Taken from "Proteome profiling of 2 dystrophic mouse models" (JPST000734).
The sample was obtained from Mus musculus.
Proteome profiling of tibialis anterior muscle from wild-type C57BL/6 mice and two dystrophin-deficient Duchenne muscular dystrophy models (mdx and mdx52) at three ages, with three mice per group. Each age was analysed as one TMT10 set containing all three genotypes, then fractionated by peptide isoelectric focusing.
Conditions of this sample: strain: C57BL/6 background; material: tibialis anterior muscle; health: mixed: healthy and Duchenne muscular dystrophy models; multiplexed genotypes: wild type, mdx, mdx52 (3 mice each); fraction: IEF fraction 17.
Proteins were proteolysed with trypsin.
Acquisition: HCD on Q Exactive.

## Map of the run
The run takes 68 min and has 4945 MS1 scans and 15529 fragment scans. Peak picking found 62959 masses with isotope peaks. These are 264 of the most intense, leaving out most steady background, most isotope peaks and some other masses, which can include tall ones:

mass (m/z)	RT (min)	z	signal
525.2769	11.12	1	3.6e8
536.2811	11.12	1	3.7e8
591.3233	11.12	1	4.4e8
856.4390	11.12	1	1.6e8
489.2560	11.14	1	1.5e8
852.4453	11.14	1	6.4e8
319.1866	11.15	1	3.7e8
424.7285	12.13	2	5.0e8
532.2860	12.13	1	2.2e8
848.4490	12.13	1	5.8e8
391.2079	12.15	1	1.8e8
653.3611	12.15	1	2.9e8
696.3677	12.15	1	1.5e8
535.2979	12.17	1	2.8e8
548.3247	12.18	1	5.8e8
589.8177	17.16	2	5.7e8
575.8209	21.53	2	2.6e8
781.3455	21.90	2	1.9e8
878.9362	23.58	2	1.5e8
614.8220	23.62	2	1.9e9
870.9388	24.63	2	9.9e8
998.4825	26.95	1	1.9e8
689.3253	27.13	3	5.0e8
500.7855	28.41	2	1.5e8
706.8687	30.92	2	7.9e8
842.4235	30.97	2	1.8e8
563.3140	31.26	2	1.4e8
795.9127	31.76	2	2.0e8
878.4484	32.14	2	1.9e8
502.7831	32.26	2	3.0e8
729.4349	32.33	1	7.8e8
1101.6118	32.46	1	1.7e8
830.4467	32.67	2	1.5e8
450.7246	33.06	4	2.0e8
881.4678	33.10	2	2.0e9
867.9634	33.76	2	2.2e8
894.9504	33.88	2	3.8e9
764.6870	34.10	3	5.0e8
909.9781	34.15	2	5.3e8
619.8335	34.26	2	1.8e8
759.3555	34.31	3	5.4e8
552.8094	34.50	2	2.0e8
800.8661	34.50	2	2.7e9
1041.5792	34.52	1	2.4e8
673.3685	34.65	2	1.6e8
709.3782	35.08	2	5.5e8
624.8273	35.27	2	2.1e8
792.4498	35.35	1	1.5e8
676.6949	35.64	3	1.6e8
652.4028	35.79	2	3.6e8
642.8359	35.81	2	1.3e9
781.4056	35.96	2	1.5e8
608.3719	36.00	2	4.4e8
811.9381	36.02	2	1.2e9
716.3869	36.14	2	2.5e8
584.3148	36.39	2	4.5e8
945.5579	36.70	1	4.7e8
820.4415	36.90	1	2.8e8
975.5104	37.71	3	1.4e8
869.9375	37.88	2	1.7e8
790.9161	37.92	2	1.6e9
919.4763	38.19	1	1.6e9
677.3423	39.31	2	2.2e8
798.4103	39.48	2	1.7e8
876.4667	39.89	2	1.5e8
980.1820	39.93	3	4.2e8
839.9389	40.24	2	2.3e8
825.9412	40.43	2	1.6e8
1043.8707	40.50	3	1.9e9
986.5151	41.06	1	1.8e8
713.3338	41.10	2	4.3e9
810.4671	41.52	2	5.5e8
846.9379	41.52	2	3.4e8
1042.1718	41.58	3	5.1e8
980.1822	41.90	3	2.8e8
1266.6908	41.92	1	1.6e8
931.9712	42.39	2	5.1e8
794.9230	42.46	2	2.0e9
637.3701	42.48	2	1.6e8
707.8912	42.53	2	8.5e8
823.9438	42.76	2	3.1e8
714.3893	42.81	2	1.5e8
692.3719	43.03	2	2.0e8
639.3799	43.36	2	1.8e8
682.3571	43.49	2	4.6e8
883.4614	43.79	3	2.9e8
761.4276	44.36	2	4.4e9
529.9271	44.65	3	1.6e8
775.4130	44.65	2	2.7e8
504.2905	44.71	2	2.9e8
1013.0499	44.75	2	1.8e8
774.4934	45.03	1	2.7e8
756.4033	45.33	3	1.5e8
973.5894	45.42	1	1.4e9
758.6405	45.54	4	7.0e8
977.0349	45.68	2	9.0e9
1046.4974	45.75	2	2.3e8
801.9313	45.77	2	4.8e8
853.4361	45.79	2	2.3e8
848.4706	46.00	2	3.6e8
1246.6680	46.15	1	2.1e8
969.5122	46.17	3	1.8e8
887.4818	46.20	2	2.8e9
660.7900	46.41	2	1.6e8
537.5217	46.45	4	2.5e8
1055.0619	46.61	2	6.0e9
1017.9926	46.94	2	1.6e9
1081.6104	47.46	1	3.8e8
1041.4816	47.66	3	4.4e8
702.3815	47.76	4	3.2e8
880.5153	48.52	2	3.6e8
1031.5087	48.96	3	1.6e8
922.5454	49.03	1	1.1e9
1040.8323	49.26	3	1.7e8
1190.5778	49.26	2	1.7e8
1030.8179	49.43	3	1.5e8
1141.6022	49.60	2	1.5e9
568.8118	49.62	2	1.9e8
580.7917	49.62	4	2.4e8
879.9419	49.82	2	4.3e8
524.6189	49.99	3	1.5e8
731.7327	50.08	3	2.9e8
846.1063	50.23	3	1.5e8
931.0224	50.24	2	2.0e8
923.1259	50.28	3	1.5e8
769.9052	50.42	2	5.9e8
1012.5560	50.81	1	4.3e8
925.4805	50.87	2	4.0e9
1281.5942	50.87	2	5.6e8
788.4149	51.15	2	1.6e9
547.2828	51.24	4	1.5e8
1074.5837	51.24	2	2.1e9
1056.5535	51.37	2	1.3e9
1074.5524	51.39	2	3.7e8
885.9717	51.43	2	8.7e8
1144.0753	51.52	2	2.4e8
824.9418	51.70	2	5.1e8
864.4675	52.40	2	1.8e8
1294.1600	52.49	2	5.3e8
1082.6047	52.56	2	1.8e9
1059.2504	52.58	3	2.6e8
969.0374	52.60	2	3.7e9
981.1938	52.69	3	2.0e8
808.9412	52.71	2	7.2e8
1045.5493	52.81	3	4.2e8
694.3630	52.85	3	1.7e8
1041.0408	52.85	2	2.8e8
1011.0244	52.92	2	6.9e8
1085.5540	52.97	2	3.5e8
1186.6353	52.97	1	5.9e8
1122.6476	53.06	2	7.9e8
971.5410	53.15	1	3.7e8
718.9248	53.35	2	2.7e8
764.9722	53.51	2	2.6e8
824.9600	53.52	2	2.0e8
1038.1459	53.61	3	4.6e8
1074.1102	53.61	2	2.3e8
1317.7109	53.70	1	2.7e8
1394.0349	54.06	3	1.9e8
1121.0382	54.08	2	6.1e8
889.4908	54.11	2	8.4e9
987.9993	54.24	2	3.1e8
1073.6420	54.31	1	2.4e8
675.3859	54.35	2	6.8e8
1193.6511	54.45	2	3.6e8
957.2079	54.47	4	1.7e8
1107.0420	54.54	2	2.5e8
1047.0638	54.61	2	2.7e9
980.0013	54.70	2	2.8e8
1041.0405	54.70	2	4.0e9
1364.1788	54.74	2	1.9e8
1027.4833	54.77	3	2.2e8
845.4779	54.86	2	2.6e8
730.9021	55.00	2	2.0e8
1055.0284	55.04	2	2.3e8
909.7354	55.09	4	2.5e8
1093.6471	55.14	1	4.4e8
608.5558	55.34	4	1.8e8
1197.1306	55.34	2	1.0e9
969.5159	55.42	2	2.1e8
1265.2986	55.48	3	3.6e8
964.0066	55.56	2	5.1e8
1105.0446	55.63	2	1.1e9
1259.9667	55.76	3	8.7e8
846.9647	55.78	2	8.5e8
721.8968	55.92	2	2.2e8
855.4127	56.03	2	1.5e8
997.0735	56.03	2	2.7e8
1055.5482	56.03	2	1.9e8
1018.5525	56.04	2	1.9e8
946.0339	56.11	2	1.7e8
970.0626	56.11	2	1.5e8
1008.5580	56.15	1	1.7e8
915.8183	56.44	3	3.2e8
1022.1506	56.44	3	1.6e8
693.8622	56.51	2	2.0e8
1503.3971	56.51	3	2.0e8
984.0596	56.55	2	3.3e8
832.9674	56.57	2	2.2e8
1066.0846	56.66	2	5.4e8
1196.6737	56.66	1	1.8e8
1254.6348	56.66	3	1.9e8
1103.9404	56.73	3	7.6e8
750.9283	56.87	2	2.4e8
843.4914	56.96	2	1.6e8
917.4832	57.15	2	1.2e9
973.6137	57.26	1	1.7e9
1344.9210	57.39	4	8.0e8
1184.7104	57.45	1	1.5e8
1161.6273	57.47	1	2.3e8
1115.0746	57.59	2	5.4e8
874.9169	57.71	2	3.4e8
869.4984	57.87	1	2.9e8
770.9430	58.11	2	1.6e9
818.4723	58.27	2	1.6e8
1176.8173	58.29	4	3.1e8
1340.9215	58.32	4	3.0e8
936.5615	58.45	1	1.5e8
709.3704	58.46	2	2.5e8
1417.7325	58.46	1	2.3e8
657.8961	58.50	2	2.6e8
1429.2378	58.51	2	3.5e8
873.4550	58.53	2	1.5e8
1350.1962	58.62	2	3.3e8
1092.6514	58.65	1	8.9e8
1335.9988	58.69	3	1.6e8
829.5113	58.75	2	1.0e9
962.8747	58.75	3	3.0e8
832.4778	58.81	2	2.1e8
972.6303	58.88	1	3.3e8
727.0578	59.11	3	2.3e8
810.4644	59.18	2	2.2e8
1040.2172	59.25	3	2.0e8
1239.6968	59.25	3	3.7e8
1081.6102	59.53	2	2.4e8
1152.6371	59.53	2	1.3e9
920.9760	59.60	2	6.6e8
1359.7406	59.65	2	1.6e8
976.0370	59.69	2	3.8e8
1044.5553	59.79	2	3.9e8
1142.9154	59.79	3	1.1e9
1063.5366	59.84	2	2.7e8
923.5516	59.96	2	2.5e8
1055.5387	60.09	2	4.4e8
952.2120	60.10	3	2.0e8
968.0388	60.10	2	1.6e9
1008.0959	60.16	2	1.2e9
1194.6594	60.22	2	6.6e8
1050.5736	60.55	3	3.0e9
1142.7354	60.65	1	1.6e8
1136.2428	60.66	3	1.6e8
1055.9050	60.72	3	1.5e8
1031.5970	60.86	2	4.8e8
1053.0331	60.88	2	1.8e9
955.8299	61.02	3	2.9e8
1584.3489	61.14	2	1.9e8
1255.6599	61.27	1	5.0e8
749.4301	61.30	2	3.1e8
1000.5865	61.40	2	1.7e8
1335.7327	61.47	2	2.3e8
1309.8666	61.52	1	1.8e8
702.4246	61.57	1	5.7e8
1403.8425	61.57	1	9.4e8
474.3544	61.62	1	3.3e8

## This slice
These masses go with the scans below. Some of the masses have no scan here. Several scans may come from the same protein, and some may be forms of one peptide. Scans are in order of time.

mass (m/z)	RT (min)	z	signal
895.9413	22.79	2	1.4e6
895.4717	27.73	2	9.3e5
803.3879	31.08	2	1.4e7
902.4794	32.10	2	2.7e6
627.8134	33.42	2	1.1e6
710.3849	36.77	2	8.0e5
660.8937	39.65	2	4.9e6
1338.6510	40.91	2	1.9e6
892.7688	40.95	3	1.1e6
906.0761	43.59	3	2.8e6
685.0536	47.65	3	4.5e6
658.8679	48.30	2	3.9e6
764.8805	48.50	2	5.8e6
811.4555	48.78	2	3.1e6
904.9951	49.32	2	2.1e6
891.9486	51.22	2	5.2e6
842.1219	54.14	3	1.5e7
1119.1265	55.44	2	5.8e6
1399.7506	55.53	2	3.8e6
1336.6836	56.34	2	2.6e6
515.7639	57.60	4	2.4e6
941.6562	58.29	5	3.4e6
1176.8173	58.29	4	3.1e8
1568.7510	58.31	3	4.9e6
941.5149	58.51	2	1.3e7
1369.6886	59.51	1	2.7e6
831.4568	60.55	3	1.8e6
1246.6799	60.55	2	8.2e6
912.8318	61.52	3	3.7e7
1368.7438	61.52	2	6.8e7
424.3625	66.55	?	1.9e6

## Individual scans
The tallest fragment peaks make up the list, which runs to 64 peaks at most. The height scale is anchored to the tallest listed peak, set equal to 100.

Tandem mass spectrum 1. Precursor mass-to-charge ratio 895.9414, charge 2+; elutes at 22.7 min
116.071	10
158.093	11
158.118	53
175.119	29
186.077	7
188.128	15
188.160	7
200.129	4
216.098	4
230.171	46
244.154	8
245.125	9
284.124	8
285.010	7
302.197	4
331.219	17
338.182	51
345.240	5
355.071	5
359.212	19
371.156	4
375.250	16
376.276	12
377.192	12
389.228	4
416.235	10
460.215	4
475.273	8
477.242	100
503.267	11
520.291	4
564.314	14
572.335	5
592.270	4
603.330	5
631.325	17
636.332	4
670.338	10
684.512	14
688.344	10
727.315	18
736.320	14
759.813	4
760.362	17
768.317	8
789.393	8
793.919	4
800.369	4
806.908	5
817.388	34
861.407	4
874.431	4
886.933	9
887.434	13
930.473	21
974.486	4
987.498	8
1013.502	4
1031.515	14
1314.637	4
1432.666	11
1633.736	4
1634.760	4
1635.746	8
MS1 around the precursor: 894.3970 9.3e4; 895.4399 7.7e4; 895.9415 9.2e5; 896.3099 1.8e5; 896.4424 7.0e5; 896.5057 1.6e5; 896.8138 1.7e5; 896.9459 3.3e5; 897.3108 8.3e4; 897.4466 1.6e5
Possible identities:
1) [TMT6plex]-EGSQGELTPAN[Deamidated]SQSR - secure, 99%
Fragment annotation: y1-NH3+ = 158.093, y1+ = 175.119, internal-SQ = 216.098, tag ion = 230.171, y2-NH3+ = 245.125, internal-PAN[Deamidated] = 284.124, a1+ = 331.219, b1+ = 359.212, internal-PAN[Deamidated]S = 371.156, b2+ = 416.235, y4-NH3+ = 460.215, a3+ = 475.273, y4+ = 477.242, b3+ = 503.267, y5+ = 592.270, a4+ = 603.330, b4+ = 631.325, b5-H2O+ = 670.338, b5+ = 688.344, y7+ = 760.362, a6+ = 789.393, b6-NH3+ = 800.369, b6+ = 817.388, y8+ = 861.407, prec-H2O++ = 886.933, prec-NH3++ = 887.434, b7+ = 930.473, y9+ = 974.486, b8-H2O+ = 1013.502, b8+ = 1031.515, b11+ = 1314.637, y14+ = 1432.666

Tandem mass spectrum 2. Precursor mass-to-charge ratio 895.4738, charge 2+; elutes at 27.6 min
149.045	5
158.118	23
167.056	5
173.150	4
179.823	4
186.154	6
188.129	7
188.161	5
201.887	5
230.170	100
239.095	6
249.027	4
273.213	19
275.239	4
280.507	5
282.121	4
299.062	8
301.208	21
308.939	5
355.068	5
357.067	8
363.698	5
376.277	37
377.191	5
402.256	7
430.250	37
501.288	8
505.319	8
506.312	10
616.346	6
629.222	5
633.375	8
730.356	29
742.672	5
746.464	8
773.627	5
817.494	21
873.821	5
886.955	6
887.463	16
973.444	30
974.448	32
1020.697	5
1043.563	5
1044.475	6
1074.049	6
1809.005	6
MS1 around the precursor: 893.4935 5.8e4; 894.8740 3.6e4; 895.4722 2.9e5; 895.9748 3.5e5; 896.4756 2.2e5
Possible identities:
1) [TMT6plex]-AEANDQDAIQEK[TMT6plex] - secure, 99%
Fragment annotation: tag ion = 230.170, a1+ = 273.213, b1+ = 301.208, y1+ = 376.277, a2+ = 402.256, b2+ = 430.250, b3+ = 501.288, y2+ = 505.319, y3-NH3+ = 616.346, y3+ = 633.375, b5+ = 730.356, y4+ = 746.464, y5+ = 817.494, prec-NH3++ = 886.955, b7+ = 973.444, b7+ iso1 = 974.448, y7-NH3+ = 1043.563, b8+ = 1044.475

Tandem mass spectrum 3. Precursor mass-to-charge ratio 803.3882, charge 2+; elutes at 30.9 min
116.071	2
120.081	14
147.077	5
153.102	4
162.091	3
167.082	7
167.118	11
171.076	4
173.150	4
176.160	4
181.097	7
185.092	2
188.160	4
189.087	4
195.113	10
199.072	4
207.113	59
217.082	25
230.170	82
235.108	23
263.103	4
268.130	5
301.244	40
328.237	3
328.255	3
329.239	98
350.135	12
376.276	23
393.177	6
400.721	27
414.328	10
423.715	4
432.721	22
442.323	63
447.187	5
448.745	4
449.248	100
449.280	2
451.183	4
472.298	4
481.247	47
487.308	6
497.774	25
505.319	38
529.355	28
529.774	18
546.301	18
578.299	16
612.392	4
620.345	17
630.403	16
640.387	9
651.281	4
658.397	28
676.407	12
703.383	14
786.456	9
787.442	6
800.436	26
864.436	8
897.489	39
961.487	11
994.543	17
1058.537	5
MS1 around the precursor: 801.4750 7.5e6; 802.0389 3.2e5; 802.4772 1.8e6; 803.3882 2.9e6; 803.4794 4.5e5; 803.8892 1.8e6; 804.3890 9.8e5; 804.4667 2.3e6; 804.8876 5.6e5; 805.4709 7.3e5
Possible identities:
1) SFDTPPPPM[Oxidation]DEK[TMT6plex] - probable, 85%
2) SFDTPPPP[Oxidation]MDEK[TMT6plex] - outside chance, 10%
Same sequence; the site is what is uncertain.
Fragment annotation for the first candidate: immonium F = 120.081, a2+ = 207.113, tag ion = 230.170, b2+ = 235.108, b3+ = 350.135, y1+ = 376.276, y6-CH4SO++ = 449.248, b4+ = 451.183, y6++ = 481.247, y2-H2O+ = 487.308, y7-CH4SO++ = 497.774, y2+ = 505.319, y7++ = 529.774, y8-CH4SO++ = 546.301, y8++ = 578.299, y3+ = 620.345, internal-PPPPM[Oxidation]D = 651.281, y4-CH4SO+ = 703.383, y5-CH4SO+ = 800.436, y5+ = 864.436, y6-CH4SO+ = 897.489, y6+ = 961.487, y7-CH4SO+ = 994.543, y7+ = 1058.537

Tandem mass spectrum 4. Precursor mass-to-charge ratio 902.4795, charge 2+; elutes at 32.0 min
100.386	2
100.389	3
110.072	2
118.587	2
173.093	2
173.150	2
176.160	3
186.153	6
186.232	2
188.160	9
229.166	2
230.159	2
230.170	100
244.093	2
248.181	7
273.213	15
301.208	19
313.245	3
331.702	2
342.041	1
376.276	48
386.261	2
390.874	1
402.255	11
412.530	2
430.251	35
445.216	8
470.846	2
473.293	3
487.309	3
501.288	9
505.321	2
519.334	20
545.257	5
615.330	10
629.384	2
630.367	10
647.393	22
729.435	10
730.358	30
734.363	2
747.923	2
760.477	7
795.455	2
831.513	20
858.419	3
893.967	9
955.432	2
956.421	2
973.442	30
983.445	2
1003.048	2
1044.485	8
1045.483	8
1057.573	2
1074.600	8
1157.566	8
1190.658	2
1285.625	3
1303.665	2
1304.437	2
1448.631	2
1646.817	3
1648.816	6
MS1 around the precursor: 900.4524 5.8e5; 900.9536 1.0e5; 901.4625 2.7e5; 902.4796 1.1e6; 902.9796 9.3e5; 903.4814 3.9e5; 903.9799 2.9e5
Against scan 2, the neutral mass is about 14.01 Da heavier. The peaks in common include that scan's b1+, b2+, b3+, b5+, b7+, b8+ and y1+. Shifted by that mass: that scan's y2+ to 519.334, y3+ to 647.393, y4+ to 760.477, y5+ to 831.513.
Possible identities:
1) [TMT6plex]-AEANDQDAIQE[Methyl]K[TMT6plex] - probable, 90%
Fragment annotation: tag ion = 230.170, internal-DQ = 244.093, a1+ = 273.213, b1+ = 301.208, y1+ = 376.276, a2+ = 402.255, b2+ = 430.251, a3+ = 473.293, b3+ = 501.288, y2+ = 519.334, b4+ = 615.330, y3-H2O+ = 629.384, y3-NH3+ = 630.367, y3+ = 647.393, b5+ = 730.358, y4+ = 760.477, y5+ = 831.513, b6+ = 858.419, prec-NH3++ = 893.967, b7-H2O+ = 955.432, b7-NH3+ = 956.421, b7+ = 973.442, b8+ = 1044.485, b8+ iso1 = 1045.483, y7-NH3+ = 1057.573, y7+ = 1074.600, b9+ = 1157.566, b10+ = 1285.625, y9+ = 1303.665

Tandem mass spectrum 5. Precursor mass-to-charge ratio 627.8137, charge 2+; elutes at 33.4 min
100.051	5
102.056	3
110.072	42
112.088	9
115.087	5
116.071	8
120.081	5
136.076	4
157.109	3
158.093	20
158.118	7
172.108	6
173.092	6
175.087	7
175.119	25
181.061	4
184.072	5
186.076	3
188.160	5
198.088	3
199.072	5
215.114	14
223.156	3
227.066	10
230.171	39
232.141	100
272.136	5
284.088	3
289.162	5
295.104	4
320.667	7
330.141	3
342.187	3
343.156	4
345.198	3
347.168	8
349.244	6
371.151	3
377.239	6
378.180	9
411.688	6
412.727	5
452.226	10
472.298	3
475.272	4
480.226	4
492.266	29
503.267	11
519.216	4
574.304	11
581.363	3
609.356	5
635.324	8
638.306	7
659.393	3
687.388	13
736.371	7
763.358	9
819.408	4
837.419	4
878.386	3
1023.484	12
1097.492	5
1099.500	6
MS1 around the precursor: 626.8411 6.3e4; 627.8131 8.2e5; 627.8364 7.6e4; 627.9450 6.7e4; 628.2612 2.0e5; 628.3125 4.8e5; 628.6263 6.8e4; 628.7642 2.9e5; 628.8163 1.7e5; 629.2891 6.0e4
Possible identities:
1) [TMT6plex]-FDE[Methyl]TTADGR - probable, 90%
Fragment annotation: immonium R-NH3 = 112.088, immonium F = 120.081, y1-H2O+ = 157.109, y1-NH3+ = 158.093, internal-TA = 173.092, y1+ = 175.119, y2-NH3+ = 215.114, tag ion = 230.171, y2+ = 232.141, y3-NH3+ = 330.141, y3+ = 347.168, a1+ = 349.244, b1+ = 377.239, b2+ = 492.266, b3+ = 635.324, b4+ = 736.371, y7+ = 763.358, b5-H2O+ = 819.408, b5+ = 837.419, y8+ = 878.386, b7+ = 1023.484

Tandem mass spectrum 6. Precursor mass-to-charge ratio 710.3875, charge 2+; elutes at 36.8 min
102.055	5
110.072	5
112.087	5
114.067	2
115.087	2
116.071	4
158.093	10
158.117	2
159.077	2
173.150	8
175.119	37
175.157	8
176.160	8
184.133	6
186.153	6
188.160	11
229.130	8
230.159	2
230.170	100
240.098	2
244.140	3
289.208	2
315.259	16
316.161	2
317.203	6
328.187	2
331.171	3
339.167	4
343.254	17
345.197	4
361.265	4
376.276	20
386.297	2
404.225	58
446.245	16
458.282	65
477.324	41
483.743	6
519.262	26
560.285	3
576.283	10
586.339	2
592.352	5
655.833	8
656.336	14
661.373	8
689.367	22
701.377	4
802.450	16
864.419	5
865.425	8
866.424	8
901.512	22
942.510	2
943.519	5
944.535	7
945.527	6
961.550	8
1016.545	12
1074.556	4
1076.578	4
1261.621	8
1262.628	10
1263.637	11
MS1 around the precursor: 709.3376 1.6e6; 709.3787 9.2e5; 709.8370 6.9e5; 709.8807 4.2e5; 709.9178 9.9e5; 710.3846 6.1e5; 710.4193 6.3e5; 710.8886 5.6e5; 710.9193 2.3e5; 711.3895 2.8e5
Possible identities:
1) [TMT6plex]-SSDGILVDASAR - secure, 99%
Fragment annotation: immonium R-NH3 = 112.087, y1-NH3+ = 158.093, y1+ = 175.119, y2-NH3+ = 229.130, tag ion = 230.170, a1+ = 289.208, y3-NH3+ = 316.161, b1+ = 317.203, internal-LVD = 328.187, y4+ = 404.225, b3+ = 519.262, b4+ = 576.283, a5+ = 661.373, b5+ = 689.367, prec-H2O++ = 701.377, b6+ = 802.450, b7+ = 901.512, b8+ = 1016.545

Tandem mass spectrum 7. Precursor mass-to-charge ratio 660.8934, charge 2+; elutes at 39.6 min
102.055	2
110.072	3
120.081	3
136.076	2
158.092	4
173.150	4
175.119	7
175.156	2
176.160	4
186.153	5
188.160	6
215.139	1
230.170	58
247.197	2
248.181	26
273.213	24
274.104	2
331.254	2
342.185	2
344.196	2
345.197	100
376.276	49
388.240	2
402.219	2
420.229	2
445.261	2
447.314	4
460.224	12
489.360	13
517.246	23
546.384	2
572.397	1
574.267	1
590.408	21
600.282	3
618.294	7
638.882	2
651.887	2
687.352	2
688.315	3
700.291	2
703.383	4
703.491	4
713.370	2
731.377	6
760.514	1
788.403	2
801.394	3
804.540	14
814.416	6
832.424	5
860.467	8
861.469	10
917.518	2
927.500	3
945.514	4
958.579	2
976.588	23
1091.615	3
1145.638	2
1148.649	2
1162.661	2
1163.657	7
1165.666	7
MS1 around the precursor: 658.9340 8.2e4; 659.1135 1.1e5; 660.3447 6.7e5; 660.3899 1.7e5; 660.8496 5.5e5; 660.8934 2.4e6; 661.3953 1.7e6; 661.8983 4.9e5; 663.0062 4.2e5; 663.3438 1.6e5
Possible identities:
1) [TMT6plex]-N[Deamidated]GDTITIK[TMT6plex] - secure, 99%
Fragment annotation: internal-TI = 215.139, tag ion = 230.170, internal-GDT = 274.104, b1+ = 345.197, y1+ = 376.276, b2+ = 402.219, y2+ = 489.360, b3+ = 517.246, y3-H2O+ = 572.397, y3+ = 590.408, b4-H2O+ = 600.282, b4+ = 618.294, prec-H2O++ = 651.887, a5+ = 703.383, y4+ = 703.491, b5-H2O+ = 713.370, b5+ = 731.377, y5+ = 804.540, b6-H2O+ = 814.416, b6+ = 832.424, a7+ = 917.518, b7-H2O+ = 927.500, b7+ = 945.514, y7-H2O+ = 958.579, y7+ = 976.588

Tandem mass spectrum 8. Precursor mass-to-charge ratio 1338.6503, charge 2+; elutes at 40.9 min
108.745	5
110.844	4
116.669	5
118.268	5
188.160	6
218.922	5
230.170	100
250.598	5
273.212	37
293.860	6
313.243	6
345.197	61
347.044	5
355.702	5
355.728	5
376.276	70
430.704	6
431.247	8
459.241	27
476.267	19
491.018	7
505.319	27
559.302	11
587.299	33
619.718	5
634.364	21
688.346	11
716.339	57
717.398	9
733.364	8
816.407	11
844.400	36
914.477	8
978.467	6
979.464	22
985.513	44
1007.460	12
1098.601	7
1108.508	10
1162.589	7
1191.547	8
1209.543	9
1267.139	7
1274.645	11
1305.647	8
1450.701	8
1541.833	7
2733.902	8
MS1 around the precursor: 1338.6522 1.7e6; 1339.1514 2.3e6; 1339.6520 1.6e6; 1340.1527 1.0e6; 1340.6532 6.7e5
Possible identities:
1) [TMT6plex]-DNQEQYTTIQIANM[Oxidation]M[Oxidation]EEK[TMT6plex] - secure, 99%
Fragment annotation: tag ion = 230.170, b1+ = 345.197, y1+ = 376.276, a2+ = 431.247, b2+ = 459.241, y2+ = 505.319, a3+ = 559.302, b3+ = 587.299, y3+ = 634.364, a4+ = 688.346, b4+ = 716.339, y4-CH4SO+ = 717.398, a5+ = 816.407, b5+ = 844.400, a6+ = 979.464, b6+ = 1007.460, b7+ = 1108.508, b8-H2O+ = 1191.547, b10+ = 1450.701

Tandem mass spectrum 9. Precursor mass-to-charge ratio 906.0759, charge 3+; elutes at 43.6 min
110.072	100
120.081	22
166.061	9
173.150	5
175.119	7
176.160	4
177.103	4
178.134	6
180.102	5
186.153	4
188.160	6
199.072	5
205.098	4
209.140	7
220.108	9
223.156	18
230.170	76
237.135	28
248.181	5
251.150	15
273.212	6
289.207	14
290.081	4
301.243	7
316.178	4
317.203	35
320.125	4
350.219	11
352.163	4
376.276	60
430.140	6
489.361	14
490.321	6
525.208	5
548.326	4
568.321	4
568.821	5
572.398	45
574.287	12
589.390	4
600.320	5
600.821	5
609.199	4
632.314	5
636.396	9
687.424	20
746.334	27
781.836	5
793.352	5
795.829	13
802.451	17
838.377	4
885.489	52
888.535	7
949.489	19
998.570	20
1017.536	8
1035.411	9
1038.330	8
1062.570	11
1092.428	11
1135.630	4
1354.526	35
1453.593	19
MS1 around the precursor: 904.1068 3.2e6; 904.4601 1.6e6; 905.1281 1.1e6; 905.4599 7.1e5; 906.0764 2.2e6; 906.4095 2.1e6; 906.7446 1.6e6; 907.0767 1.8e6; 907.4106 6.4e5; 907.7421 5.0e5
Possible identities:
1) [TMT6plex]-SPC[Carbamidomethyl]GDC[Carbamidomethyl]EGFDVHIM[Oxidation]DDM[Oxidation]IK[TMT6plex] - secure, 99%
Fragment annotation: immonium H = 110.072, immonium F = 120.081, internal-GF-CO = 177.103, internal-GF = 205.098, internal-VH-CO = 209.140, internal-HI-CO = 223.156, tag ion = 230.170, internal-VH = 237.135, internal-HI = 251.150, a1+ = 289.207, internal-C[Carbamidomethyl]E = 290.081, b1+ = 317.203, internal-GFD = 320.125, internal-VHI = 350.219, internal-DVH = 352.163, y1+ = 376.276, internal-PC[Carbamidomethyl]GD = 430.140, y2+ = 489.361, y3-CH4SO+ = 572.398, b3+ = 574.287, y8-CH4SO++ = 600.320, y8-CH4SO++ iso1 = 600.821, y8++ = 632.314, y3+ = 636.396, y4-CH4SO+ = 687.424, b5+ = 746.334, b12++ = 795.829, y5-CH4SO+ = 802.451, y6-CH4SO+ = 949.489, b7+ = 1035.411, y7-CH4SO+ = 1062.570, b8+ = 1092.428, b10+ = 1354.526, b11+ = 1453.593

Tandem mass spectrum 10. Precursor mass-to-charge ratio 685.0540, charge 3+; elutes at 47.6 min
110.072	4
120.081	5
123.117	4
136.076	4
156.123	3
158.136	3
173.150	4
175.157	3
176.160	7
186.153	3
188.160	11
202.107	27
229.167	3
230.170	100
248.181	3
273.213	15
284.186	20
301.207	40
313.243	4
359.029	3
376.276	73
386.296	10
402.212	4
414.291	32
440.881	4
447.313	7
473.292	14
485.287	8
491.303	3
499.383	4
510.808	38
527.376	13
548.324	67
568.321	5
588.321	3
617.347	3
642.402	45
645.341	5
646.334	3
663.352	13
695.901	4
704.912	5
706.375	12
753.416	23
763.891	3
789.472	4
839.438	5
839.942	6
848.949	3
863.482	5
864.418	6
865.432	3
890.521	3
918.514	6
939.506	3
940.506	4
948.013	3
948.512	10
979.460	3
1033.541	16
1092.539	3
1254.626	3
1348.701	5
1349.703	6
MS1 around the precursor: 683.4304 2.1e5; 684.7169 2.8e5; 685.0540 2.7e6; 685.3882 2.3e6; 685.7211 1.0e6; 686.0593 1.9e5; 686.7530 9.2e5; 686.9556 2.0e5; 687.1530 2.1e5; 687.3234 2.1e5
Possible identities:
1) [TMT6plex]-ALLDFEDK[TMT6plex]N[Deamidated]GDK[TMT6plex] - secure, 99%
Fragment annotation: immonium F = 120.081, tag ion = 230.170, a1+ = 273.213, b1+ = 301.207, y1+ = 376.276, a2+ = 386.296, b2+ = 414.291, y2-H2O+ = 473.292, y2+ = 491.303, a3+ = 499.383, y5++ = 510.808, b3+ = 527.376, y3+ = 548.324, y6++ = 568.321, internal-DK[TMT6plex]N[Deamidated] = 588.321, b4+ = 642.402, y4-H2O+ = 645.341, y4+ = 663.352, b8++ = 695.901, y8++ = 706.375, b9++ = 753.416, y9++ = 763.891, b5+ = 789.472, b11++ = 839.438, b11++ iso1 = 839.942, a6+ = 890.521, b6+ = 918.514, b7+ = 1033.541

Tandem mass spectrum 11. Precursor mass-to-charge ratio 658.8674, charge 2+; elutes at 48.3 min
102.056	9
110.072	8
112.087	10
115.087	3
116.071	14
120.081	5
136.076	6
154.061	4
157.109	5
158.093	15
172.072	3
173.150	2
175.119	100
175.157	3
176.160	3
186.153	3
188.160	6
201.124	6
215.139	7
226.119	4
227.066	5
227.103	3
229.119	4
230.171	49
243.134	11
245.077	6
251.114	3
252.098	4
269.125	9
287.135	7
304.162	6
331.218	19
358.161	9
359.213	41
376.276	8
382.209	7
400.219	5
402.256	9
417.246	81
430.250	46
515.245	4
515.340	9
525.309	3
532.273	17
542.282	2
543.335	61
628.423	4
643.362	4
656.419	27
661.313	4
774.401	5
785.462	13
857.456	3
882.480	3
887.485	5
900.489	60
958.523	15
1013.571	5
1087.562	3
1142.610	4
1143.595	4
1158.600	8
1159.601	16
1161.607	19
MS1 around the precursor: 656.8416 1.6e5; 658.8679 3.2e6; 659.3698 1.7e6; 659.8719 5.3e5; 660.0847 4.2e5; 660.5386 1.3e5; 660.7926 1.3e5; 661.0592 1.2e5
Possible identities:
1) [TMT6plex]-EALIQ[Deamidated]DLER - secure, 99%
Fragment annotation: immonium E = 102.056, immonium R-NH3 = 112.087, y1-H2O+ = 157.109, y1-NH3+ = 158.093, y1+ = 175.119, internal-DL-CO = 201.124, internal-IQ[Deamidated]-CO = 215.139, internal-DL = 229.119, tag ion = 230.171, internal-IQ[Deamidated] = 243.134, internal-Q[Deamidated]D = 245.077, y2-NH3+ = 287.135, y2+ = 304.162, a1+ = 331.218, internal-IQ[Deamidated]D = 358.161, b1+ = 359.213, y3-NH3+ = 400.219, a2+ = 402.256, y3+ = 417.246, b2+ = 430.250, y4-NH3+ = 515.245, a3+ = 515.340, y4+ = 532.273, b3+ = 543.335, a4+ = 628.423, b4+ = 656.419, y5+ = 661.313, y6+ = 774.401, b5+ = 785.462, b6-H2O+ = 882.480, y7+ = 887.485, b6+ = 900.489, y8+ = 958.523, b7+ = 1013.571, b8+ = 1142.610

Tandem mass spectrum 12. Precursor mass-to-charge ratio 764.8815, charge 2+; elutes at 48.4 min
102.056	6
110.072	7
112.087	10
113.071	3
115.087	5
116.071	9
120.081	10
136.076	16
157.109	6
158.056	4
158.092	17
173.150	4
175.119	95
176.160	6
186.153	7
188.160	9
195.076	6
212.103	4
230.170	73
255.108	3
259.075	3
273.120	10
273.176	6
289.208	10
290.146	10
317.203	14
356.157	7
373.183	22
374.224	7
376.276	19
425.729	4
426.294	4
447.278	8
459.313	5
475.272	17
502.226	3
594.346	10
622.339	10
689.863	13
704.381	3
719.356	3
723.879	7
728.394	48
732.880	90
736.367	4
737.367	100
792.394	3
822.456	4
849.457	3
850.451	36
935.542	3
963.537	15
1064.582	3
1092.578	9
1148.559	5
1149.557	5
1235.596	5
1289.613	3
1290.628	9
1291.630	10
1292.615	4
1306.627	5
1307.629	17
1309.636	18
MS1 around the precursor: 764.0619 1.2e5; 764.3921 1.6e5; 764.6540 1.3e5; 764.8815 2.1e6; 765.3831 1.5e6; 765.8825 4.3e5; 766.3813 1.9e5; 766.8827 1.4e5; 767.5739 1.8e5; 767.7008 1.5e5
Possible identities:
1) [TMT6plex]-SGTFDLLEM[Oxidation]DR - secure, 99%
Fragment annotation: immonium E = 102.056, immonium R-NH3 = 112.087, immonium F = 120.081, y1-H2O+ = 157.109, y1-NH3+ = 158.092, y1+ = 175.119, tag ion = 230.170, y2-NH3+ = 273.120, a1+ = 289.208, y2+ = 290.146, b1+ = 317.203, y3-CH4SO+ = 373.183, b2+ = 374.224, a3+ = 447.278, b3+ = 475.272, y4-CH4SO+ = 502.226, a4+ = 594.346, b4+ = 622.339, b5-H2O+ = 719.356, y6-CH4SO+ = 728.394, prec-CH4SO++ = 732.880, b5+ = 737.367, y6+ = 792.394, a6+ = 822.456, b6+ = 850.451, a7+ = 935.542, b7+ = 963.537, a8+ = 1064.582, b8+ = 1092.578, y10-CH4SO+ = 1148.559, y10-CH4SO+ iso1 = 1149.557

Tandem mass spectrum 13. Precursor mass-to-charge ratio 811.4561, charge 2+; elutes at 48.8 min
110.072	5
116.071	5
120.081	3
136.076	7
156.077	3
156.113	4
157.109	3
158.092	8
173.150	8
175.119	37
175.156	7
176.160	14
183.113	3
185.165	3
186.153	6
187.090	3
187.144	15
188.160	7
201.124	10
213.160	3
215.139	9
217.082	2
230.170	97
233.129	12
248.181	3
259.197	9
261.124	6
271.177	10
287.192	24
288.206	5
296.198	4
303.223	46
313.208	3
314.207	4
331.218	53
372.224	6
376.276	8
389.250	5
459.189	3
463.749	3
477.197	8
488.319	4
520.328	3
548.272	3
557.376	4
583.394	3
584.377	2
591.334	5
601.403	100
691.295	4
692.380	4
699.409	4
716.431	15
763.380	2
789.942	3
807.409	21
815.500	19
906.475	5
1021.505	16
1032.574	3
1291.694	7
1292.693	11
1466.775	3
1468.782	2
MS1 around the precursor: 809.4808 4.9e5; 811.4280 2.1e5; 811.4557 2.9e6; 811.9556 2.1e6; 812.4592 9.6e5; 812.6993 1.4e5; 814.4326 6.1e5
Possible identities:
1) [TMT6plex]-TPYTDVN[Deamidated]IVTIR - secure, 99%
Fragment annotation: immonium Y = 136.076, y1-H2O+ = 157.109, y1-NH3+ = 158.092, y1+ = 175.119, internal-VT-H2O = 183.113, internal-IV-CO = 185.165, internal-TI-CO = 187.144, internal-VT = 201.124, internal-IV = 213.160, internal-TI = 215.139, internal-TD = 217.082, tag ion = 230.170, internal-PY-CO = 233.129, internal-PY = 261.124, y2-NH3+ = 271.177, y2+ = 288.206, internal-IVT-H2O = 296.198, a1+ = 303.223, internal-IVT = 314.207, b1+ = 331.218, y3-NH3+ = 372.224, y3+ = 389.250, internal-PYTD = 477.197, y4+ = 488.319, y5-H2O+ = 583.394, y5-NH3+ = 584.377, b3+ = 591.334, y5+ = 601.403, internal-PYTDVN[Deamidated] = 691.295, b4+ = 692.380, y6-NH3+ = 699.409, y6+ = 716.431, b5+ = 807.409, y7+ = 815.500, b6+ = 906.475, b7+ = 1021.505, y11+ = 1291.694, y11+ iso1 = 1292.693

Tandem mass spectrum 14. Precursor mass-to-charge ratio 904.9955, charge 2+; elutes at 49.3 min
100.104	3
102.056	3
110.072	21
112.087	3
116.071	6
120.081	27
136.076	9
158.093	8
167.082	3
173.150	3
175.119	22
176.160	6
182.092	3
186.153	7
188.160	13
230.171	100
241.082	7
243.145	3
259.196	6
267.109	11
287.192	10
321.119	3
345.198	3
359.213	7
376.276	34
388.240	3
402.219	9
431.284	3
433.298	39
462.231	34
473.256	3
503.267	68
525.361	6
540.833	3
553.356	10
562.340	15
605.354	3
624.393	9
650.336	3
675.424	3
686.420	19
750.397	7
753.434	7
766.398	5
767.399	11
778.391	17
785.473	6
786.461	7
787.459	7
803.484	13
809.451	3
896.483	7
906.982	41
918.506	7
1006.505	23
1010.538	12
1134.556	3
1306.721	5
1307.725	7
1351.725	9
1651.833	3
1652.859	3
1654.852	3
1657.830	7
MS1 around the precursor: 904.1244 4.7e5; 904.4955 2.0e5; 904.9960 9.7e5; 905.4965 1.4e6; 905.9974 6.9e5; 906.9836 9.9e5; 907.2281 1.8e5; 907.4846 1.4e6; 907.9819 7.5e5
Possible identities:
1) [TMT6plex]-GTDFQLN[Deamidated]QLEGK[TMT6plex] - secure, 99%
Fragment annotation: immonium E = 102.056, immonium F = 120.081, tag ion = 230.171, a1+ = 259.196, b1+ = 287.192, y1+ = 376.276, b2+ = 388.240, y2+ = 433.298, b3+ = 503.267, y3+ = 562.340, b4+ = 650.336, y4+ = 675.424, a5+ = 750.397, b5+ = 778.391, y5-H2O+ = 785.473, y5-NH3+ = 786.461, y5-NH3+ iso1 = 787.459, y5+ = 803.484, prec-NH3++ = 896.483, y6+ = 918.506, b7+ = 1006.505, b8+ = 1134.556, y9+ = 1306.721, y9+ iso1 = 1307.725

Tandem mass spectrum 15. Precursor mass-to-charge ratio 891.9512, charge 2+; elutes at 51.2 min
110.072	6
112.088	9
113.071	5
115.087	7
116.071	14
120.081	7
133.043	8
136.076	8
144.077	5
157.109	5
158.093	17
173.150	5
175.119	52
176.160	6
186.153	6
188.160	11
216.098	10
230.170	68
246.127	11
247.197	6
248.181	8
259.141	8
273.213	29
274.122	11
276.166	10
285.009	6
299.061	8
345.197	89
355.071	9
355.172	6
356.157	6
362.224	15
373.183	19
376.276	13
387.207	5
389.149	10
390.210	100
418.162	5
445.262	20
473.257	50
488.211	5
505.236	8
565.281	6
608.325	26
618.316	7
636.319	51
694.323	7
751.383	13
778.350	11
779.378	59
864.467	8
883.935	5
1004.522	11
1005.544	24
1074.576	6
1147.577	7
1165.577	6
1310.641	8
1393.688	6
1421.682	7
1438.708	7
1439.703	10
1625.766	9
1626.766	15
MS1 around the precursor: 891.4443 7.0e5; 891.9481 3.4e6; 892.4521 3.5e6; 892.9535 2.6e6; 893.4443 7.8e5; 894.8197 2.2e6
Possible identities:
1) [TMT6plex]-DQYE[Methyl]LLC[Carbamidomethyl]LDNTR - probable, 90%
Fragment annotation: immonium R-NH3 = 112.088, immonium C(cam) = 133.043, immonium Y = 136.076, y1-H2O+ = 157.109, y1-NH3+ = 158.093, y1+ = 175.119, internal-NT = 216.098, tag ion = 230.170, internal-LC[Carbamidomethyl]-CO = 246.127, y2-NH3+ = 259.141, internal-LC[Carbamidomethyl] = 274.122, y2+ = 276.166, b1+ = 345.197, y3-NH3+ = 373.183, internal-LLC[Carbamidomethyl] = 387.207, internal-C[Carbamidomethyl]LD = 389.149, y3+ = 390.210, a2+ = 445.262, b2+ = 473.257, y4-NH3+ = 488.211, y4+ = 505.236, a3+ = 608.325, y5+ = 618.316, b3+ = 636.319, a4+ = 751.383, y6+ = 778.350, b4+ = 779.378, y8+ = 1004.522, b6+ = 1005.544, y9+ = 1147.577, b7+ = 1165.577, y10+ = 1310.641, b9+ = 1393.688, y11-NH3+ = 1421.682, y11+ = 1438.708, y11+ iso1 = 1439.703

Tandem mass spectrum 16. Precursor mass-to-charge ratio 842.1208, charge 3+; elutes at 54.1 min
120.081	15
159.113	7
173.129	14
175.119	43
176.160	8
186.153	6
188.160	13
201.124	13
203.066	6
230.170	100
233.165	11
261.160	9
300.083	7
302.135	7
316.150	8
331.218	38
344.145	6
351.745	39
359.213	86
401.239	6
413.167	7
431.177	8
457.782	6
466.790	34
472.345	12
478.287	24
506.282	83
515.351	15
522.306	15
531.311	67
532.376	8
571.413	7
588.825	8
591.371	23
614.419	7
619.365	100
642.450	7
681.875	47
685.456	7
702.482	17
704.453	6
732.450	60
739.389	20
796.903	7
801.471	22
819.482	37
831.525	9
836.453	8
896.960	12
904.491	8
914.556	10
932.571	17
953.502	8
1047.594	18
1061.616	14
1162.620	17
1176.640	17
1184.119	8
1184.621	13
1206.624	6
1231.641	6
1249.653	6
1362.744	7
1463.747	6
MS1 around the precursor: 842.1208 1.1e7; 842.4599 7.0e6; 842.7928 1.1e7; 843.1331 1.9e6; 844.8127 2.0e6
Possible identities:
1) [TMT6plex]-EFLLSLDDSVDETEAVK[TMT6plex]R - secure, 99%
Fragment annotation: immonium F = 120.081, internal-LS-CO = 173.129, y1+ = 175.119, internal-LS = 201.124, internal-DS = 203.066, tag ion = 230.170, internal-FL-CO = 233.165, internal-FL = 261.160, internal-DSV = 302.135, internal-SLD = 316.150, a1+ = 331.218, internal-LDD = 344.145, y4++ = 351.745, b1+ = 359.213, internal-SLDD = 431.177, y6-H2O++ = 457.782, y6++ = 466.790, a2+ = 478.287, b2+ = 506.282, y2-NH3+ = 515.351, y7-H2O++ = 522.306, y7++ = 531.311, y2+ = 532.376, y8++ = 588.825, a3+ = 591.371, y3-NH3+ = 614.419, b3+ = 619.365, y10++ = 681.875, y4-NH3+ = 685.456, y4+ = 702.482, a4+ = 704.453, b4+ = 732.450, y11++ = 739.389, y12++ = 796.903, b5-H2O+ = 801.471, b5+ = 819.482, y5+ = 831.525, prec-NH3+++ = 836.453, y14++ = 896.960, b6-H2O+ = 914.556, b6+ = 932.571, y15++ = 953.502, b7+ = 1047.594, y7+ = 1061.616, b8+ = 1162.620, y8+ = 1176.640, b9-H2O+ = 1231.641, b9+ = 1249.653, y10+ = 1362.744, b11+ = 1463.747

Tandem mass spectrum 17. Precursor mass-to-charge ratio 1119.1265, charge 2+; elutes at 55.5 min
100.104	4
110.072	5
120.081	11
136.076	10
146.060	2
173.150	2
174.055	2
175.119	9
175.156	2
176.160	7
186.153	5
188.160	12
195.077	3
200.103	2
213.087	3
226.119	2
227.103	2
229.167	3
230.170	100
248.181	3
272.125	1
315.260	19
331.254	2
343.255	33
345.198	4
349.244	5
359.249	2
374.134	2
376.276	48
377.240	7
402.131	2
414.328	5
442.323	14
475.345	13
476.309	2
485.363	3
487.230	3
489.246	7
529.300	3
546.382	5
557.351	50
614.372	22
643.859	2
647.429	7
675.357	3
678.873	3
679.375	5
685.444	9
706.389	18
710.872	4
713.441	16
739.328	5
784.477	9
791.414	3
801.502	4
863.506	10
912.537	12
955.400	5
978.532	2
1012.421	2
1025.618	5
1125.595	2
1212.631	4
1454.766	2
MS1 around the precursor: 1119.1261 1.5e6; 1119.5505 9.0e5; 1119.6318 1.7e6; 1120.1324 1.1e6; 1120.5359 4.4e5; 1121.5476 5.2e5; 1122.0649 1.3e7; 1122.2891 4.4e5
Possible identities:
1) [TMT6plex]-LVDGVAQISFDSETAVK[TMT6plex] - secure, 99%
Fragment annotation: immonium F = 120.081, internal-AQ = 200.103, tag ion = 230.170, internal-VDG = 272.125, a1+ = 315.260, b1+ = 343.255, y1-NH3+ = 359.249, y1+ = 376.276, a2+ = 414.328, b2+ = 442.323, y2+ = 475.345, y3+ = 546.382, b3+ = 557.351, b4+ = 614.372, y4+ = 647.429, a5+ = 685.444, b5+ = 713.441, b6+ = 784.477, y6+ = 863.506, b7+ = 912.537, y7+ = 978.532, b8+ = 1025.618, y8+ = 1125.595, y9+ = 1212.631

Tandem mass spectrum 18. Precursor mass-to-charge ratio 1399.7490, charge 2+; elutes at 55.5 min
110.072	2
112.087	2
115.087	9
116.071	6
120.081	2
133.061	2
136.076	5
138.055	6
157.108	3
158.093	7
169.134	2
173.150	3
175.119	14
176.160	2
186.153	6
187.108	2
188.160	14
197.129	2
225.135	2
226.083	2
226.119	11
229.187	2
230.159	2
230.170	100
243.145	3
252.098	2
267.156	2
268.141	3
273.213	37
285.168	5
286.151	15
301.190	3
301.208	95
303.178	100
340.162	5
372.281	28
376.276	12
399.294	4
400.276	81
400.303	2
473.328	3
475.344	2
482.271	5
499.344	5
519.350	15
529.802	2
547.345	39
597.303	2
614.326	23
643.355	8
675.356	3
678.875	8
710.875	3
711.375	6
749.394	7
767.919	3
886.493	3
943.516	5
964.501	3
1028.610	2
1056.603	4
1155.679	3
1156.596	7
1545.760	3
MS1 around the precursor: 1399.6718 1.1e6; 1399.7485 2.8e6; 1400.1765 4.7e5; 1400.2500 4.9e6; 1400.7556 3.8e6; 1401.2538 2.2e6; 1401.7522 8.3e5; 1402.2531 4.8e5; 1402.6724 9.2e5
Possible identities:
1) [TMT6plex]-AVFPQNGLVVSSVDVQSVEPVDQR - probable, 90%
Fragment annotation: immonium R-NH3 = 112.087, immonium F = 120.081, y1-H2O+ = 157.108, y1-NH3+ = 158.093, internal-PV-CO = 169.134, y1+ = 175.119, internal-VS = 187.108, internal-PV = 197.129, internal-PQ = 226.119, tag ion = 230.170, a1+ = 273.213, y2-H2O+ = 285.168, y2-NH3+ = 286.151, b1+ = 301.208, y2+ = 303.178, internal-PQN = 340.162, a2+ = 372.281, b2+ = 400.276, a3+ = 519.350, b3+ = 547.345, y5-NH3+ = 597.303, y5+ = 614.326, b6+ = 886.493, b7+ = 943.516, a8+ = 1028.610, b8+ = 1056.603, b9+ = 1155.679, y10+ = 1156.596

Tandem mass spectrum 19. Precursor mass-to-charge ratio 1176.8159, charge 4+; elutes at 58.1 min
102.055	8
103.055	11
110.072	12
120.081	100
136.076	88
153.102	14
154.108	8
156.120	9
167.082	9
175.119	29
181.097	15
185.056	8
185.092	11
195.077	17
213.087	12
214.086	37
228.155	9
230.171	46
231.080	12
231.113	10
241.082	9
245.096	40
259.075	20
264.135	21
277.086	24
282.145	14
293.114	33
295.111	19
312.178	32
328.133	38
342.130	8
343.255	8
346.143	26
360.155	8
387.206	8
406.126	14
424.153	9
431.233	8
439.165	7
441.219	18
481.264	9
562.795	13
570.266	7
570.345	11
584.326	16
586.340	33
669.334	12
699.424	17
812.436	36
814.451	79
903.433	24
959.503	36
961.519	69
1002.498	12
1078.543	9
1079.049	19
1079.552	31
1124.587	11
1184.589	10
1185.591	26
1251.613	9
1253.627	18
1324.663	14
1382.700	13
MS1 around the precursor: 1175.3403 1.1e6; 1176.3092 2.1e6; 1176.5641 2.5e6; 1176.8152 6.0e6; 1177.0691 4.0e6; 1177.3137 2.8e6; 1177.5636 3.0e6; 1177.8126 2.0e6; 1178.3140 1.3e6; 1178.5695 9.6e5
Possible identities:
1) [TMT6plex]-LNEIDFYEAFM[Oxidation]EEPM[Oxidation]TIPDK[TMT6plex]PNSEEEIVSFVEEHR - secure, 99%
Fragment annotation: immonium E = 102.055, immonium H = 110.072, immonium F = 120.081, immonium Y = 136.076, y1+ = 175.119, internal-PD-CO = 185.092, internal-PD = 213.087, tag ion = 230.171, internal-PM[Oxidation] = 245.096, internal-M[Oxidation]E-H2O = 259.075, internal-M[Oxidation]E = 277.086, internal-YE = 293.114, internal-FM[Oxidation] = 295.111, y2+ = 312.178, internal-PM[Oxidation]T-H2O = 328.133, b1+ = 343.255, internal-PM[Oxidation]T = 346.143, internal-M[Oxidation]EE = 406.126, internal-FM[Oxidation]E = 424.153, y3+ = 441.219, y4+ = 570.266, internal-PDK[TMT6plex] = 570.345, b3+ = 586.340, y5+ = 669.334, b4+ = 699.424, b5+ = 814.451, y7+ = 903.433, b6+ = 961.519, y8+ = 1002.498, y16++ = 1079.552, b7+ = 1124.587, y18++ = 1185.591, b8+ = 1253.627, b9+ = 1324.663

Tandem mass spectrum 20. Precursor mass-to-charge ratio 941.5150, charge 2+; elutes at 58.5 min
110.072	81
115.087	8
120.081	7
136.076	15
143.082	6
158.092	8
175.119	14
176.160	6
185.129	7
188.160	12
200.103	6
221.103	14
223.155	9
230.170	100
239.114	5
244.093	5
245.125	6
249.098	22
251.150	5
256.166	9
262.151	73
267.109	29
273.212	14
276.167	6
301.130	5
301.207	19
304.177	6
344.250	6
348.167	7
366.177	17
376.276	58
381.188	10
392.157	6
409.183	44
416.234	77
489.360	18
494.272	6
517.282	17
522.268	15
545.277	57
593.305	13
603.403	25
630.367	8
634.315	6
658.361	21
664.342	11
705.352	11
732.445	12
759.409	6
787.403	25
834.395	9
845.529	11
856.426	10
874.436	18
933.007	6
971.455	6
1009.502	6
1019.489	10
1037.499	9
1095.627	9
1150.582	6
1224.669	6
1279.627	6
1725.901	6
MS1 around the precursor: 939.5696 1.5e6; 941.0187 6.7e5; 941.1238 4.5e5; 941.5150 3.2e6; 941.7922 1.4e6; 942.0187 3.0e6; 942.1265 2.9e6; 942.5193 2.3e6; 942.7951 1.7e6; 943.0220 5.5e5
Possible identities:
1) [TMT6plex]-ADEIESYLENLK[TMT6plex] - secure, 99%
Fragment annotation: immonium Y = 136.076, tag ion = 230.170, internal-EN = 244.093, a1+ = 273.212, b1+ = 301.207, y1+ = 376.276, b2+ = 416.234, y2+ = 489.360, a3+ = 517.282, b3+ = 545.277, y3+ = 603.403, a4+ = 630.367, b4+ = 658.361, y4+ = 732.445, a5+ = 759.409, b5+ = 787.403, y5+ = 845.529, b6-H2O+ = 856.426, b6+ = 874.436, prec-NH3++ = 933.007, a7+ = 1009.502, b7-H2O+ = 1019.489, b7+ = 1037.499, y7+ = 1095.627, b8+ = 1150.582, y8+ = 1224.669, b9+ = 1279.627

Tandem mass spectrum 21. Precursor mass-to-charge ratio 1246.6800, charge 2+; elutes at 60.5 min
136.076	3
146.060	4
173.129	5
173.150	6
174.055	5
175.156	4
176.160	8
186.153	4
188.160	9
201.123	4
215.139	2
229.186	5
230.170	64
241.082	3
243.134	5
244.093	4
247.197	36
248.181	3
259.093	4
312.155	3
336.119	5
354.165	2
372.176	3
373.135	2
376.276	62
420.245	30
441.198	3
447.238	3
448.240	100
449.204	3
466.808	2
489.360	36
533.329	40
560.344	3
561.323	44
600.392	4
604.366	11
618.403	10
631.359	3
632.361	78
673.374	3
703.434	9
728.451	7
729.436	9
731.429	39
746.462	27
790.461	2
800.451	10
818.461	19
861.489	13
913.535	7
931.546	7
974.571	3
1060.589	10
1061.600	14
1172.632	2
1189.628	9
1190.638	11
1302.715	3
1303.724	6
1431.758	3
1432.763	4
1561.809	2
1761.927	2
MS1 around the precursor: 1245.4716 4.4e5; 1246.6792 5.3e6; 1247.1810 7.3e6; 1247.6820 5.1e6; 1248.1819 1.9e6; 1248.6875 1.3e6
Possible identities:
1) [TMT6plex]-W[Dioxidation]IAVSLEELESIDQEIK[TMT6plex] - probable, 90%
Fragment annotation: internal-SL-CO = 173.129, internal-SL = 201.123, internal-LE-CO = 215.139, tag ion = 230.170, internal-EE-H2O = 241.082, internal-LE = 243.134, internal-DQ = 244.093, internal-EE = 259.093, internal-LEE-H2O = 354.165, internal-LEE = 372.176, internal-DQE = 373.135, y1+ = 376.276, a1+ = 420.245, b1+ = 448.240, y2+ = 489.360, a2+ = 533.329, b2+ = 561.323, y3-H2O+ = 600.392, a3+ = 604.366, y3+ = 618.403, b3+ = 632.361, a4+ = 703.434, y4-H2O+ = 728.451, y4-NH3+ = 729.436, b4+ = 731.429, y4+ = 746.462, a5+ = 790.461, b5-H2O+ = 800.451, b5+ = 818.461, y5+ = 861.489, b6-H2O+ = 913.535, b6+ = 931.546, y6+ = 974.571, b7+ = 1060.589, y7+ = 1061.600, y8-H2O+ = 1172.632, b8+ = 1189.628, y8+ = 1190.638, b9+ = 1302.715, y9+ = 1303.724, b10+ = 1431.758, y10+ = 1432.763, y11+ = 1561.809, y13+ = 1761.927

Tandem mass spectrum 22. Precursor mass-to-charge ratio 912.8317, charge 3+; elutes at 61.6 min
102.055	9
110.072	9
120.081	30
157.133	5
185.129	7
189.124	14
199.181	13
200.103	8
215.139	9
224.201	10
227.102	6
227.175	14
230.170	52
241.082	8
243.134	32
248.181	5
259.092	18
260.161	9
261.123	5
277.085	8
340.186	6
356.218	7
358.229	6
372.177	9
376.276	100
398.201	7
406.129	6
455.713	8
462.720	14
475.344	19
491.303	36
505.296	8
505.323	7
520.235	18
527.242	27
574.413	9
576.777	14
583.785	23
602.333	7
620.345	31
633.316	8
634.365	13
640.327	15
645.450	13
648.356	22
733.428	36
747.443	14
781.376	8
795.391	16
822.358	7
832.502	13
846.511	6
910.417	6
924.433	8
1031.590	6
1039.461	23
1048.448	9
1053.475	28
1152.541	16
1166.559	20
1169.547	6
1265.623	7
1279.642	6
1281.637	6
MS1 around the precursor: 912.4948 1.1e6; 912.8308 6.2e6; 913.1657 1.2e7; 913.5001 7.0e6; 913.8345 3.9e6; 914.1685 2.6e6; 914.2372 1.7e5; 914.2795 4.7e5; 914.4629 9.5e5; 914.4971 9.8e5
Possible identities:
1) [TMT6plex]-QFE[Methyl]M[Oxidation]EELILELAAQVLEDK[TMT6plex] - probable, 90%
Fragment annotation: immonium E = 102.055, immonium F = 120.081, tag ion = 230.170, internal-ELI = 356.218, b1+ = 358.229, internal-EEL = 372.177, y1+ = 376.276, internal-M[Oxidation]EE = 406.129, y2+ = 491.303, b2+ = 505.296, y3-H2O+ = 602.333, y3+ = 620.345, b3+ = 648.356, y4+ = 733.428, b4+ = 795.391, y5+ = 832.502, b5+ = 924.433, y7+ = 1031.590, b6+ = 1053.475, b7+ = 1166.559, b8+ = 1279.642

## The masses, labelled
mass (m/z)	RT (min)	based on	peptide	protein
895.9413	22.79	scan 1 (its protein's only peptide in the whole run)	[TMT6plex]-EGSQGELTPAN[Deamidated]SQSR	Gps1 (rests on one peptide)
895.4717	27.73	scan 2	[TMT6plex]-AEANDQDAIQEK[TMT6plex]	Myot
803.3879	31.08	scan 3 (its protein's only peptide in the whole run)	SFDTPPPPM[Oxidation]DEK[TMT6plex] (site uncertain)	Pgam2 (rests on one peptide)
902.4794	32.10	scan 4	[TMT6plex]-AEANDQDAIQE[Methyl]K[TMT6plex]	Myot
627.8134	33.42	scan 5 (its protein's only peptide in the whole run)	[TMT6plex]-FDE[Methyl]TTADGR	Fabp5 (rests on one peptide)
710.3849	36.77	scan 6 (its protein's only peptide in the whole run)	[TMT6plex]-SSDGILVDASAR	Haus6 (rests on one peptide)
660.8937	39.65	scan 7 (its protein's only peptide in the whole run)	[TMT6plex]-N[Deamidated]GDTITIK[TMT6plex]	Fabp3 (rests on one peptide)
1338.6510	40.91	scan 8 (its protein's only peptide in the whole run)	[TMT6plex]-DNQEQYTTIQIANM[Oxidation]M[Oxidation]EEK[TMT6plex]	Ifi204 (or a close relative) (rests on one peptide)
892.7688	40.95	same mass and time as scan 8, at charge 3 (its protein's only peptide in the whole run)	[TMT6plex]-DNQEQYTTIQIANM[Oxidation]M[Oxidation]EEK[TMT6plex]	Ifi204 (or a close relative) (rests on one peptide)
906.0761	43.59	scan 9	[TMT6plex]-SPC[Carbamidomethyl]GDC[Carbamidomethyl]EGFDVHIM[Oxidation]DDM[Oxidation]IK[TMT6plex]	Prmt7
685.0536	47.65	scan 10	[TMT6plex]-ALLDFEDK[TMT6plex]N[Deamidated]GDK[TMT6plex]	Mvp
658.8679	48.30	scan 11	[TMT6plex]-EALIQ[Deamidated]DLER	Myot
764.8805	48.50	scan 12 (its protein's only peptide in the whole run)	[TMT6plex]-SGTFDLLEM[Oxidation]DR	Pank4 (rests on one peptide)
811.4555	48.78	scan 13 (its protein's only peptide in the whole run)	[TMT6plex]-TPYTDVN[Deamidated]IVTIR	Idh3a (rests on one peptide)
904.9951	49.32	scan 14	[TMT6plex]-GTDFQLN[Deamidated]QLEGK[TMT6plex]	Tf
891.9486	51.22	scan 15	[TMT6plex]-DQYE[Methyl]LLC[Carbamidomethyl]LDNTR	Tf
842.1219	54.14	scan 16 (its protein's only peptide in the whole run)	[TMT6plex]-EFLLSLDDSVDETEAVK[TMT6plex]R	Srrt (rests on one peptide)
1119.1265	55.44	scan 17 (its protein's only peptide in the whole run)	[TMT6plex]-LVDGVAQISFDSETAVK[TMT6plex]	C5 (rests on one peptide)
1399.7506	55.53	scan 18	[TMT6plex]-AVFPQNGLVVSSVDVQSVEPVDQR	Mvp
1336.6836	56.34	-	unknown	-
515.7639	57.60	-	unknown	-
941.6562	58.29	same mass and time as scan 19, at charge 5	[TMT6plex]-LNEIDFYEAFM[Oxidation]EEPM[Oxidation]TIPDK[TMT6plex]PNSEEEIVSFVEEHR	Casq1
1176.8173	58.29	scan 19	[TMT6plex]-LNEIDFYEAFM[Oxidation]EEPM[Oxidation]TIPDK[TMT6plex]PNSEEEIVSFVEEHR	Casq1
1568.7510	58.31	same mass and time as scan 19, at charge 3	[TMT6plex]-LNEIDFYEAFM[Oxidation]EEPM[Oxidation]TIPDK[TMT6plex]PNSEEEIVSFVEEHR	Casq1
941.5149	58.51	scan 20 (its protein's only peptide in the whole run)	[TMT6plex]-ADEIESYLENLK[TMT6plex]	Tmem87a (rests on one peptide)
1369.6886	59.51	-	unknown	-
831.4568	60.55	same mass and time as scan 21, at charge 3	[TMT6plex]-W[Dioxidation]IAVSLEELESIDQEIK[TMT6plex]	Igbp1
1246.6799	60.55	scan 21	[TMT6plex]-W[Dioxidation]IAVSLEELESIDQEIK[TMT6plex]	Igbp1
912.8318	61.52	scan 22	[TMT6plex]-QFE[Methyl]M[Oxidation]EELILELAAQVLEDK[TMT6plex]	Casq1
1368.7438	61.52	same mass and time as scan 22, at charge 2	[TMT6plex]-QFE[Methyl]M[Oxidation]EELILELAAQVLEDK[TMT6plex]	Casq1
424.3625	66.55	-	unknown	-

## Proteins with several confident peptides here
- Scans 2, 4 and 11: 2 peptides of Myotilin (Myot, Q9JIF9). These scans cover residues 154-162 and 233-244 of its 496 residues.
- Scans 10 and 18: 2 peptides of Major vault protein (Mvp, Q9EQK5). These scans cover residues 125-136 and 626-649 of its 861 residues.
- Scans 14 and 15: 2 peptides of Serotransferrin (Tf, Q921I1). These scans cover residues 123-134 and 240-251 of its 697 residues.
- Scans 19 and 22: 2 peptides of Calsequestrin-1 (Casq1, O09165). These scans cover residues 84-102 and 226-260 of its 405 residues.